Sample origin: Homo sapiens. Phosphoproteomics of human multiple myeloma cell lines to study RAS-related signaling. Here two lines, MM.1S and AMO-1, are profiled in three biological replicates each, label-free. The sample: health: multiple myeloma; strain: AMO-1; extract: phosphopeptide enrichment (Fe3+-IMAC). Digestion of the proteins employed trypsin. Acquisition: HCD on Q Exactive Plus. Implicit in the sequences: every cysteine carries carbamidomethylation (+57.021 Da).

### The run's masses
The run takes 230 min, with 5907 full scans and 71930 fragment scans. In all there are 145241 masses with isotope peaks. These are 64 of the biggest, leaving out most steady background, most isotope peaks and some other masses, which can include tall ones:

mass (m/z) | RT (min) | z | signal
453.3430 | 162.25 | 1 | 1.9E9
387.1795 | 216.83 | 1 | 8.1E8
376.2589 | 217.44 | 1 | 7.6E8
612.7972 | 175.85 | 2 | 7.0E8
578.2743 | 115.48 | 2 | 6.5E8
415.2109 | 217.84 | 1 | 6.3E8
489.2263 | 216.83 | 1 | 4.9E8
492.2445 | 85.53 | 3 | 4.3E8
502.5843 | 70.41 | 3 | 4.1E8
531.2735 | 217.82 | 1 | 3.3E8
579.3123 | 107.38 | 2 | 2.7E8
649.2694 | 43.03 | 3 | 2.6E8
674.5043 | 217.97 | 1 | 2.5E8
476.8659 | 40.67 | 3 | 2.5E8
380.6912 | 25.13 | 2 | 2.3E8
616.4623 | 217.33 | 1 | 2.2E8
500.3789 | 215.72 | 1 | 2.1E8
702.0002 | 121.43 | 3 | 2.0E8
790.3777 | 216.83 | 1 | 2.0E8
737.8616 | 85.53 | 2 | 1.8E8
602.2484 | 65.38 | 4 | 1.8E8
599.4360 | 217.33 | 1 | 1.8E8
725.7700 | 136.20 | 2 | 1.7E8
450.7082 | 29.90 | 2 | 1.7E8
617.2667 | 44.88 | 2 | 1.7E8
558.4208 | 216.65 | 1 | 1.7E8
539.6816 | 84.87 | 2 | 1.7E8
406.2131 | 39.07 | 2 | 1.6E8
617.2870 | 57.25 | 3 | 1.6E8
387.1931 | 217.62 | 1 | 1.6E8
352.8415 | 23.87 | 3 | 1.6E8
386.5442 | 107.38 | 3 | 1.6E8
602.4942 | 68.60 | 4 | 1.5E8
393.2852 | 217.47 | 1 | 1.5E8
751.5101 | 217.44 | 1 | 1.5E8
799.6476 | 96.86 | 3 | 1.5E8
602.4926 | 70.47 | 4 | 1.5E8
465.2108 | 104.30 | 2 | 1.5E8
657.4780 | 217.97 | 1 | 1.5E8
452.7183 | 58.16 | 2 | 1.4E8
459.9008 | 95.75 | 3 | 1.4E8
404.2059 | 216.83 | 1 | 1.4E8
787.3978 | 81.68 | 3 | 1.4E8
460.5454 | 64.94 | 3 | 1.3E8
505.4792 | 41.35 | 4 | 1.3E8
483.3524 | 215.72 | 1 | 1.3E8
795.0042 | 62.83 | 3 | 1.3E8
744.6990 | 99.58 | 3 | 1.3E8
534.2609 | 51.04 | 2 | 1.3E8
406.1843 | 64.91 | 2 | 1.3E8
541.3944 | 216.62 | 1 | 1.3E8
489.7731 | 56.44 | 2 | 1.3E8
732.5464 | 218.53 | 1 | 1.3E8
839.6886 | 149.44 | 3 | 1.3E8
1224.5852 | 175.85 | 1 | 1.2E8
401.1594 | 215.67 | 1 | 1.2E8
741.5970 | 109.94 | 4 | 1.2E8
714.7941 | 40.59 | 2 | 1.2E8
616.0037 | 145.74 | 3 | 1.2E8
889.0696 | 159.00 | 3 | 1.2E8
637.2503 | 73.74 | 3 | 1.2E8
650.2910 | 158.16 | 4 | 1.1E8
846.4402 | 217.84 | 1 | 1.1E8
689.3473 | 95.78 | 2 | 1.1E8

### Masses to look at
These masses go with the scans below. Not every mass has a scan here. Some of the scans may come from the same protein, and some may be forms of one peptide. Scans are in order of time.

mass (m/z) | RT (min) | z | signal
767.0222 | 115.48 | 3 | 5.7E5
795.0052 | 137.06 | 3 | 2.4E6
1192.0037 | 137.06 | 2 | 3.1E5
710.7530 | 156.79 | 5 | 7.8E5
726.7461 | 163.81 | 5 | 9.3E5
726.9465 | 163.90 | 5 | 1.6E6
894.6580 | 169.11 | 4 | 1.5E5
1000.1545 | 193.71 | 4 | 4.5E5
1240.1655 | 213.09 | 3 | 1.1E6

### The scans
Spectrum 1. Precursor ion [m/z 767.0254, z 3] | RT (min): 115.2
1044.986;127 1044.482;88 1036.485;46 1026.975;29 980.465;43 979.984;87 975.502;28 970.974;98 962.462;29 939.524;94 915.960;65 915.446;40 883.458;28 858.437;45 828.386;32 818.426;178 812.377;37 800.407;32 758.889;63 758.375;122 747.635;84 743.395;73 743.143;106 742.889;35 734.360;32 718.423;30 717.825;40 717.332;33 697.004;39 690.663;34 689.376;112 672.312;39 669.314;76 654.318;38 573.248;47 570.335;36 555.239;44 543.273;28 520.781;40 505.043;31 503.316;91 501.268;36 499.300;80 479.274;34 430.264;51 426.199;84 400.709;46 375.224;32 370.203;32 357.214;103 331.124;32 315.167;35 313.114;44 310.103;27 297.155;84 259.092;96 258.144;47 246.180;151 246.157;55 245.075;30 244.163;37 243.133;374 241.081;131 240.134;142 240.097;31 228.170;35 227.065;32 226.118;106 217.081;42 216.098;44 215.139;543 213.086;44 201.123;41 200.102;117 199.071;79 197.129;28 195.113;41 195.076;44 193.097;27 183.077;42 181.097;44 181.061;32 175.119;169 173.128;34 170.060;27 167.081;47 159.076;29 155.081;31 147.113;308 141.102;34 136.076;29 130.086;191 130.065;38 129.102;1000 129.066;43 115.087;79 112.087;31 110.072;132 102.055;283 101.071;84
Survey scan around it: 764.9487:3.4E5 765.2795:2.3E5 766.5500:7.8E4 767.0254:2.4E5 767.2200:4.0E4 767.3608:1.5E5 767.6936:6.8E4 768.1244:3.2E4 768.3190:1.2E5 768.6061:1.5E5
Peak labels: 147.113 is y1 | 246.180 is y2 | 375.224 is y3 | 503.316 is y4 | 689.376 is y6 | 818.426 is y7 | 243.133 is b2 | 573.248 is b5 | 129.102 is y1-H2O | 130.086 is y1-NH3 | 228.170 is y2-H2O | 357.214 is y3-H2O | 800.407 is y7-H2O | 400.709 is y7-H2O++ | 758.375 is y13-H3PO4++ | 858.437 is y15-H3PO4++ | 915.446 is y16-H3PO4++ | 979.984 is y17-H3PO4++ | 555.239 is b5-H2O | 669.314 is b6-NH3 | 215.139 is a2 | 734.360 is parent-H3PO4+++ | 297.155 is internal NSL-H2O | 313.114 is internal ENS-H2O | 315.167 is internal NSL | 331.124 is internal ENS | 102.055 is Imm-E
Matches:
1. IEENSLKEEES[Phospho]IEGEKEVK [98%]
Protein: Chromodomain-helicase-DNA-binding protein 4 (CHD4, Q14839)

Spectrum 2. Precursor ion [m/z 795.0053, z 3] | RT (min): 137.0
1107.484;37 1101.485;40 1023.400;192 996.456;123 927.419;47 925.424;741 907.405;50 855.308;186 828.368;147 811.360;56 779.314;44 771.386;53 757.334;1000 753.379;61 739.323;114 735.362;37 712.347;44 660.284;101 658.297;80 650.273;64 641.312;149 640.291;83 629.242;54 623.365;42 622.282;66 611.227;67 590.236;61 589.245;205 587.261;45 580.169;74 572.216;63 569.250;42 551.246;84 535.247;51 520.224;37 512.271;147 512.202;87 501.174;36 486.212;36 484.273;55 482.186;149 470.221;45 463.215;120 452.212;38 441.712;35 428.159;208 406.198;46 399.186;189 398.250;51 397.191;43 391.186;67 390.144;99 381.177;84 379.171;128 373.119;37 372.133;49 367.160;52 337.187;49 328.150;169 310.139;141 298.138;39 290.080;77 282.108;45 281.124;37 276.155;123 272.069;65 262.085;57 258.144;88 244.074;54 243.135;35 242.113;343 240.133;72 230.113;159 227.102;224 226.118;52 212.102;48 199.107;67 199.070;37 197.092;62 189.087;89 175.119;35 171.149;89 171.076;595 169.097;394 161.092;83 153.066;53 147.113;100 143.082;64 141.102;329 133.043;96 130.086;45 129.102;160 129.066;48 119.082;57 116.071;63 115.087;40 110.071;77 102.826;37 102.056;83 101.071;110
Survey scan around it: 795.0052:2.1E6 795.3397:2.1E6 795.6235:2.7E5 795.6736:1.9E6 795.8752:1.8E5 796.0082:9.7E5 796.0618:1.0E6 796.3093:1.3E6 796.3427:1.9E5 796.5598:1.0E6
Peak labels: 147.113 is y1 | 276.155 is y2 | 391.186 is y3 | 520.224 is y4 | 855.308 is y7 | 428.159 is y7++ | 1023.400 is y9 | 512.202 is y9++ | 189.087 is b2 | 486.212 is b5 | 587.261 is b6 | 658.297 is b7 | 771.386 is b8 | 129.102 is y1-H2O | 130.086 is y1-NH3 | 258.144 is y2-H2O | 589.245 is y5-H3PO4 | 660.284 is y6-H3PO4 | 757.334 is y7-H3PO4 | 379.171 is y7-H3PO4++ | 828.368 is y8-H3PO4 | 925.424 is y9-H3PO4 | 463.215 is y9-H3PO4++ | 996.456 is y10-H3PO4 | 171.076 is b2-H2O | 242.113 is b3-H2O | 569.250 is b6-H2O | 640.291 is b7-H2O | 753.379 is b8-H2O | 161.092 is a2 | 141.102 is internal AP-CO | 169.097 is internal AP | 199.107 is internal PE-CO | 212.102 is internal TQ-H2O | 227.102 is internal PE | 230.113 is internal TQ | 240.133 is internal APA | 243.135 is internal IE | 244.074 is internal CT-H2O | 262.085 is internal CT | 272.069 is internal EC-H2O | 290.080 is internal EC | 298.138 is internal APE | 310.139 is internal PET-H2O | 328.150 is internal PET | 337.187 is internal APAP | 372.133 is internal CTQ-H2O | 390.144 is internal CTQ | 399.186 is internal TAPE | 512.271 is internal PETAI | 641.312 is internal PETAIE | 101.071 is Imm-Q | 102.056 is Imm-E | 133.043 is Imm-C(cam)
Matches:
1. STAPETAIECTQAPAPAS[Phospho]EDEK [99%]
Protein: Chromodomain-helicase-DNA-binding protein 4 (CHD4, Q14839)

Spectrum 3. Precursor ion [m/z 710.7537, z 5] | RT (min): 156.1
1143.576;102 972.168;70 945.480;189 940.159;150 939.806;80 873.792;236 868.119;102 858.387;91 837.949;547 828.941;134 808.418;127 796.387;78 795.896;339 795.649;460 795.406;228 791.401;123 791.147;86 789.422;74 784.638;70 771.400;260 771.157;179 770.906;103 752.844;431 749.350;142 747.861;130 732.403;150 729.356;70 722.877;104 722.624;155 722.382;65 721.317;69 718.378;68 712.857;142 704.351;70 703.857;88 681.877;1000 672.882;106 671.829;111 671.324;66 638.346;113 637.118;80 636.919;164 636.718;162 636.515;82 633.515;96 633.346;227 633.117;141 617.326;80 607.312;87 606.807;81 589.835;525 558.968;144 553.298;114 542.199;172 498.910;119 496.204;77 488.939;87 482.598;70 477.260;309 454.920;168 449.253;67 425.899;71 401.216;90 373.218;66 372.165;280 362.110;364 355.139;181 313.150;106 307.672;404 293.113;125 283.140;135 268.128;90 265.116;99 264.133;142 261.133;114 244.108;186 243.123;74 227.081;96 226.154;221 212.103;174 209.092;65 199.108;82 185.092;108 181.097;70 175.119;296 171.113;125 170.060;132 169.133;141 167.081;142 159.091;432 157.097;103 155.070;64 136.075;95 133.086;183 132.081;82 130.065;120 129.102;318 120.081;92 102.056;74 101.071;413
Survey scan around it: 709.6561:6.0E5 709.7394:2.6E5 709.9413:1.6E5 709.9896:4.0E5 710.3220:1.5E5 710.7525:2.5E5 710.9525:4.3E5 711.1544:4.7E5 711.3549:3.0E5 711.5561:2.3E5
Peak labels: 175.119 is y1 | 401.216 is y3 | 307.672 is y5++ | 477.260 is y8++ | 589.835 is y10++ | 633.346 is y11++ | 681.877 is y12++ | 454.920 is y12+++ | 732.403 is y13++ | 789.422 is y14++ | 837.949 is y15++ | 558.968 is y15+++ | 808.418 is y22+++ | 873.792 is y24+++ | 636.515 is y29^5 | 244.108 is b2 | 372.165 is b3 | 828.941 is y15-H2O++ | 355.139 is b3-NH3 | 283.140 is internal GQP | 313.150 is internal PNT | 362.110 is internal PPS[Phospho] | 496.204 is internal PPDAD | 101.071 is Imm-Q | 102.056 is Imm-E | 159.091 is Imm-W | 636.718 is y29^5 isotope | 636.919 is y29^5 2nd isotope | 637.118 is y29^5 3rd isotope
Matches:
1. WGQPPS[Phospho]PTPVPRPPDADPNTPSPKPLEGRPER [60%]
2. WGQPPSPT[Phospho]PVPRPPDADPNTPSPKPLEGRPER [30%]
Too few site-determining ions to place the modification firmly.
Protein: Chromodomain-helicase-DNA-binding protein 4 (CHD4, Q14839)

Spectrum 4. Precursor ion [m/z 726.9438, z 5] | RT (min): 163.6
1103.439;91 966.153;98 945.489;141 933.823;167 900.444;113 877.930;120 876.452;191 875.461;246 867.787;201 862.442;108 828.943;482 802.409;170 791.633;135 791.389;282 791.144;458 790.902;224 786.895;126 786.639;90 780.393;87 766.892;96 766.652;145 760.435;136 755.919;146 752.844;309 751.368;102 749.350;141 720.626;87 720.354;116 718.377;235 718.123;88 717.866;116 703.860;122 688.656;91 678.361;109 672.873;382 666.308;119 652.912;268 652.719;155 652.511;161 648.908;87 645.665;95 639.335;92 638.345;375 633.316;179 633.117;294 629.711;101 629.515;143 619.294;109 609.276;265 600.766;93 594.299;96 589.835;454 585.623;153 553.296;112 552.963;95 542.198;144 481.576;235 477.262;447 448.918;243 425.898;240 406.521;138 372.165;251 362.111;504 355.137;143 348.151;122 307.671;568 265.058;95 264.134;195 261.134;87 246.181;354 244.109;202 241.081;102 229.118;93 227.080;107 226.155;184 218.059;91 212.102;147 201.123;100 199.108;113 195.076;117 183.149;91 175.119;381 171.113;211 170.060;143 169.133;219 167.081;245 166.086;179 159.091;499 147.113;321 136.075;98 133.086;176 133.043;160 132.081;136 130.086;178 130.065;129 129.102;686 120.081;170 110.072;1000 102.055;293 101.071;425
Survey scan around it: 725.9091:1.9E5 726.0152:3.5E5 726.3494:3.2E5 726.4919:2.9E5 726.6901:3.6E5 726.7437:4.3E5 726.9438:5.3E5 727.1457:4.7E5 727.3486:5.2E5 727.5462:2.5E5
Peak labels: 175.119 is y1 | 307.671 is y5++ | 477.262 is y8++ | 589.835 is y10++ | 481.576 is y12+++ | 877.930 is y15++ | 585.623 is y15+++ | 900.444 is y24+++ | 652.511 is y29^5 | 244.109 is b2 | 372.165 is b3 | 672.873 is y12-H3PO4++ | 828.943 is y15-H3PO4++ | 355.137 is b3-NH3 | 362.111 is internal PPS[Phospho] | 101.071 is Imm-Q | 102.055 is Imm-E | 159.091 is Imm-W
Matches:
1. WGQPPS[Phospho]PTPVPRPPDADPNTPS[Phospho]PKPLEGRPER picked at isotope +1 [60%]
2. WGQPPSPT[Phospho]PVPRPPDADPNTPS[Phospho]PKPLEGRPER picked at isotope +1 [30%]
3. something unlisted [10%]
Too few site-determining ions to place the modification firmly.
Protein: Chromodomain-helicase-DNA-binding protein 4 (CHD4, Q14839)

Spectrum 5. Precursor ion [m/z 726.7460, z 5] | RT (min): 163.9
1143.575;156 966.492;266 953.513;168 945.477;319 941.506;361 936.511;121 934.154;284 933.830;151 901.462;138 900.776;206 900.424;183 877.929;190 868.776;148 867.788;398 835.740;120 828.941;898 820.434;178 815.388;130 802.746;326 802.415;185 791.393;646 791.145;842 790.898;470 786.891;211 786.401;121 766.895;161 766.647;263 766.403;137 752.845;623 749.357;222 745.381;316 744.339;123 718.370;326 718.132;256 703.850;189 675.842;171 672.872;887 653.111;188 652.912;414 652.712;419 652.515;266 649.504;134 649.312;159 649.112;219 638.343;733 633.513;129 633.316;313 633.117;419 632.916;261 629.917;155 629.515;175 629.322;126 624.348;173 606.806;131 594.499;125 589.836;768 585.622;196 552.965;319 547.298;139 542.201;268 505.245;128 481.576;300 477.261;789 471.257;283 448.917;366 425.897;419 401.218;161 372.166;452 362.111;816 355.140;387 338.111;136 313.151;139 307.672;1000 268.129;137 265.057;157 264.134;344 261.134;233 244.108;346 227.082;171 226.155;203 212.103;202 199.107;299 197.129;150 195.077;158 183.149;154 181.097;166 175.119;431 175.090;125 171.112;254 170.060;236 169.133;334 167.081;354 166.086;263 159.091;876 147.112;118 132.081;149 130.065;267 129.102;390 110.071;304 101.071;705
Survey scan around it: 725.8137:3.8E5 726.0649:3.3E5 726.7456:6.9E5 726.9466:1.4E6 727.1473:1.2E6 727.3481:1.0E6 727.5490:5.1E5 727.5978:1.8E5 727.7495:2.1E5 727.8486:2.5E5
Peak labels: 175.119 is y1 | 401.218 is y3 | 307.672 is y5++ | 953.513 is y8 | 477.261 is y8++ | 589.836 is y10++ | 481.576 is y12+++ | 877.929 is y15++ | 585.622 is y15+++ | 652.515 is y29^5 | 244.108 is b2 | 372.166 is b3 | 624.348 is y11-H3PO4++ | 672.872 is y12-H3PO4++ | 828.941 is y15-H3PO4++ | 355.140 is b3-NH3 | 313.151 is internal PNT | 362.111 is internal PPS[Phospho] | 101.071 is Imm-Q | 159.091 is Imm-W | 652.712 is y29^5 isotope | 652.912 is y29^5 2nd isotope | 653.111 is y29^5 3rd isotope
Matches:
1. WGQPPS[Phospho]PTPVPRPPDADPNTPS[Phospho]PKPLEGRPER [60%]
2. WGQPPSPT[Phospho]PVPRPPDADPNTPS[Phospho]PKPLEGRPER [30%]
Too few site-determining ions to place the modification firmly.
Protein: Chromodomain-helicase-DNA-binding protein 4 (CHD4, Q14839)

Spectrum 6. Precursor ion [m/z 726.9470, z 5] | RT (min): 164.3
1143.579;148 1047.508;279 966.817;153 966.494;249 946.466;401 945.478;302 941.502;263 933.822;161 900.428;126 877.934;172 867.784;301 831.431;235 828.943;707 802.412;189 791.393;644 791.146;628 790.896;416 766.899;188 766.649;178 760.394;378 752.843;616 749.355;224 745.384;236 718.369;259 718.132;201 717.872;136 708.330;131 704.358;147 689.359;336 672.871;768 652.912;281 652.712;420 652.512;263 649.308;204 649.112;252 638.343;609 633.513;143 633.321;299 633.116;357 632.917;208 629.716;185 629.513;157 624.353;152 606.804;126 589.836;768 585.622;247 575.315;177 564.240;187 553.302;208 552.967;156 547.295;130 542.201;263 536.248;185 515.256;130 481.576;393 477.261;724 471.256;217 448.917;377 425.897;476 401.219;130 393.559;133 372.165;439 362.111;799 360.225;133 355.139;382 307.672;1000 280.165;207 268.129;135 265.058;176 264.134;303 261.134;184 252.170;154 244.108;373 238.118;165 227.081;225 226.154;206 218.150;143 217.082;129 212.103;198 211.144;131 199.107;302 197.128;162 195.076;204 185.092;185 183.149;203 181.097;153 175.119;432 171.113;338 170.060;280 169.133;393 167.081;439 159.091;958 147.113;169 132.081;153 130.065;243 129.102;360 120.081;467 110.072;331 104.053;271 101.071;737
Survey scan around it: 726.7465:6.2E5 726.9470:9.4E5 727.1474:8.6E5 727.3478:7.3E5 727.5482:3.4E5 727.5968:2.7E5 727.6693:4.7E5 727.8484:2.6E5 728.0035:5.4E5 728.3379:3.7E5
Peak labels: 175.119 is y1 | 307.672 is y5++ | 477.261 is y8++ | 589.836 is y10++ | 393.559 is y10+++ | 481.576 is y12+++ | 515.256 is y13+++ | 877.934 is y15++ | 585.622 is y15+++ | 652.512 is y29^5 | 244.108 is b2 | 372.165 is b3 | 672.871 is y12-H3PO4++ | 828.943 is y15-H3PO4++ | 355.139 is b3-NH3 | 362.111 is internal PPS[Phospho] | 101.071 is Imm-Q | 159.091 is Imm-W | 652.712 is y29^5 isotope | 652.912 is y29^5 2nd isotope
Matches:
1. WGQPPS[Phospho]PTPVPRPPDADPNTPS[Phospho]PKPLEGRPER picked at isotope +1 [60%]
2. WGQPPSPT[Phospho]PVPRPPDADPNTPS[Phospho]PKPLEGRPER picked at isotope +1 [30%]
3. something unlisted [10%]
Too few site-determining ions to place the modification firmly.
Protein: Chromodomain-helicase-DNA-binding protein 4 (CHD4, Q14839)

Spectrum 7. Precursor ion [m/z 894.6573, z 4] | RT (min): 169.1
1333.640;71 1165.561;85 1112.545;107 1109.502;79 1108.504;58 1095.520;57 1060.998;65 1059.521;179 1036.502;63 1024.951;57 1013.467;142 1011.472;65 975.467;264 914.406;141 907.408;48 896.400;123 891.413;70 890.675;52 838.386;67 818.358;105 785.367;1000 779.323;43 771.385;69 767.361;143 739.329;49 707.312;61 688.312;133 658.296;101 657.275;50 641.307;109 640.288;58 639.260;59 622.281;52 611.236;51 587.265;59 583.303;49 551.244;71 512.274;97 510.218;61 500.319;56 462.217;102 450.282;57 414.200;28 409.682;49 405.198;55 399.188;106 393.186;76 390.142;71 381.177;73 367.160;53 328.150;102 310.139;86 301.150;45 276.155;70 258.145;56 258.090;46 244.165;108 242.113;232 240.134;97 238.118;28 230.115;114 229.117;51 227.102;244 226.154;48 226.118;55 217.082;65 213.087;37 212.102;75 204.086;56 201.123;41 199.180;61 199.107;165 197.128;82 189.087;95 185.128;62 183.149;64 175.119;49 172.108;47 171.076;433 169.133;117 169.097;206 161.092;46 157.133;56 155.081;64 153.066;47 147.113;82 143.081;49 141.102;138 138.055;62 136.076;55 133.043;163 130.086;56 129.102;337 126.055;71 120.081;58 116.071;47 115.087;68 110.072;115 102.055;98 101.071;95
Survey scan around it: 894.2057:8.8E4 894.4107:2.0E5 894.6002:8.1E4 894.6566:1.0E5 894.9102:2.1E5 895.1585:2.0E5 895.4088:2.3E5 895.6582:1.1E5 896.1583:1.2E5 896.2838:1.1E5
Relative to scan 2, the neutral mass is about 1192.61 Da heavier. The peaks in common include scan 2's b2, b6, b7, b8, y1 and y2. Moved by the same mass, divided by the ion's charge: scan 2's y9++ to 1108.504 (y20++ here).
Peak labels: 147.113 is y1 | 276.155 is y2 | 405.198 is y3 | 462.217 is y4 | 688.312 is y6 | 785.367 is y7 | 393.186 is y7++ | 914.406 is y8 | 1013.467 is y9 | 1112.545 is y10 | 1108.504 is y20++ | 739.329 is y20+++ | 189.087 is b2 | 587.265 is b6 | 658.296 is b7 | 771.385 is b8 | 129.102 is y1-H2O | 130.086 is y1-NH3 | 258.145 is y2-H2O | 767.361 is y7-H2O | 896.400 is y8-H2O | 1095.520 is y10-NH3 | 891.413 is y16-H3PO4++ | 975.467 is y18-H3PO4++ | 1059.521 is y20-H3PO4++ | 171.076 is b2-H2O | 242.113 is b3-H2O | 640.288 is b7-H2O | 161.092 is a2 | 141.102 is internal AP-CO | 157.133 is internal AI-CO | 169.097 is internal AP | 185.128 is internal AI | 199.107 is internal PE-CO | 201.123 is internal VE-CO | 212.102 is internal TQ-H2O | 227.102 is internal PE | 229.117 is internal VE | 230.115 is internal TQ | 240.134 is internal APA | 301.150 is internal TQA | 310.139 is internal PET-H2O | 328.150 is internal PET | 381.177 is internal PPEG | 390.142 is internal CTQ | 399.188 is internal TAPE | 510.218 is internal PPEGE | 512.274 is internal PETAI | 639.260 is internal PPEGEE | 101.071 is Imm-Q | 102.055 is Imm-E | 133.043 is Imm-C(cam)
Matches:
1. STAPETAIECTQAPAPAS[Phospho]EDEKVVVEPPEGEEK [99%]
Protein: Chromodomain-helicase-DNA-binding protein 4 (CHD4, Q14839)

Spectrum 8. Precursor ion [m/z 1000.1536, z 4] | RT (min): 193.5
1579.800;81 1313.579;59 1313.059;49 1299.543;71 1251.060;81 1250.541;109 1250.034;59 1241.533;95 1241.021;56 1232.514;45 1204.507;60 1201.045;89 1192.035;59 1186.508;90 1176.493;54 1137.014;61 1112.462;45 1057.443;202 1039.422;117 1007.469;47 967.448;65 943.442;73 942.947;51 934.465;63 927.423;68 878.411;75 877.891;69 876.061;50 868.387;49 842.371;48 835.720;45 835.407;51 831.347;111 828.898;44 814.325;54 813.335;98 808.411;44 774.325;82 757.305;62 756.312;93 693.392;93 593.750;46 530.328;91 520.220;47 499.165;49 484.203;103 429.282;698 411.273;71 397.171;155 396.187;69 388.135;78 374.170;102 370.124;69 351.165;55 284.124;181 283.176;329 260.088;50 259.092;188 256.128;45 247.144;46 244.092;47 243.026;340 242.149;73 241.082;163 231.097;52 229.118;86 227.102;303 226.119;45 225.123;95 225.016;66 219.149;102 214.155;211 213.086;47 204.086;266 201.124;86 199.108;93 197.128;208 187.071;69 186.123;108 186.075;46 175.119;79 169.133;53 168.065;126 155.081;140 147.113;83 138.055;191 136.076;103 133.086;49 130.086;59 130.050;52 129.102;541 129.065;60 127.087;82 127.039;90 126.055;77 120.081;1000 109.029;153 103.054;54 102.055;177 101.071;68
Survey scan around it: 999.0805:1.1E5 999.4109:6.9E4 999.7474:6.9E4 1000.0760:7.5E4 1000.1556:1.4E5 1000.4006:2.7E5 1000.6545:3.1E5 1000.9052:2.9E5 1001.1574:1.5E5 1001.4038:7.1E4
Peak labels: 147.113 is y1 | 429.282 is y4 | 530.328 is y5 | 693.392 is y6 | 808.411 is y7 | 242.149 is b2 | 774.325 is b8 | 831.347 is b9 | 1057.443 is b11 | 1204.507 is b12 | 129.102 is y1-H2O | 130.086 is y1-NH3 | 411.273 is y4-H2O | 934.465 is y9-H3PO4 | 225.123 is b2-NH3 | 396.187 is b4-H2O | 397.171 is b4-NH3 | 484.203 is b5-NH3 | 756.312 is b8-H2O | 757.305 is b8-NH3 | 813.335 is b9-H2O | 814.325 is b9-NH3 | 1039.422 is b11-H2O | 1186.508 is b12-H2O | 101.071 is a1 | 214.155 is a2 | 244.092 is internal GEG | 256.128 is internal TPG | 260.088 is internal GDS | 283.176 is internal PGK | 284.124 is internal EGP | 370.124 is internal EEE-H2O | 374.170 is internal PEF | 388.135 is internal EEE | 102.055 is Imm-E | 120.081 is Imm-F | 136.076 is Imm-Y
Matches:
1. QLGDSSGEGPEFVEEEEEVALRS[Phospho]DS[Phospho]EGS[Phospho]DYTPGKK [70%]
2. something unlisted [30%]
Protein: Chromodomain-helicase-DNA-binding protein 4 (CHD4, Q14839), if the peptide is right

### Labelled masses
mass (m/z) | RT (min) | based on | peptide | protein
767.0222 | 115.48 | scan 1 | IEENSLKEEES[Phospho]IEGEKEVK | CHD4
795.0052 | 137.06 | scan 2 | STAPETAIECTQAPAPAS[Phospho]EDEK | CHD4
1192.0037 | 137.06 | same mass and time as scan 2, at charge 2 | STAPETAIECTQAPAPAS[Phospho]EDEK | CHD4
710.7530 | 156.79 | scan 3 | WGQPPS[Phospho]PTPVPRPPDADPNTPSPKPLEGRPER (site uncertain) | CHD4
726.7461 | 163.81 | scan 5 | WGQPPS[Phospho]PTPVPRPPDADPNTPS[Phospho]PKPLEGRPER (site uncertain) | CHD4
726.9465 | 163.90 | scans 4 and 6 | WGQPPS[Phospho]PTPVPRPPDADPNTPS[Phospho]PKPLEGRPER picked at isotope +1 (site uncertain) | CHD4
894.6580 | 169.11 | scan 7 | STAPETAIECTQAPAPAS[Phospho]EDEKVVVEPPEGEEK | CHD4
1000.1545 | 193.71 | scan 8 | QLGDSSGEGPEFVEEEEEVALRS[Phospho]DS[Phospho]EGS[Phospho]DYTPGKK (uncertain) | CHD4, if the peptide is right
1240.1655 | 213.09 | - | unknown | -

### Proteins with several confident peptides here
- Scans 1, 2, 3, 4, 5, 6 and 7: 4 peptides of Chromodomain-helicase-DNA-binding protein 4 (CHD4, Q14839). These scans cover residues 510-541 and 1566-1617 of its 1912 residues. Scan 8 may belong here too.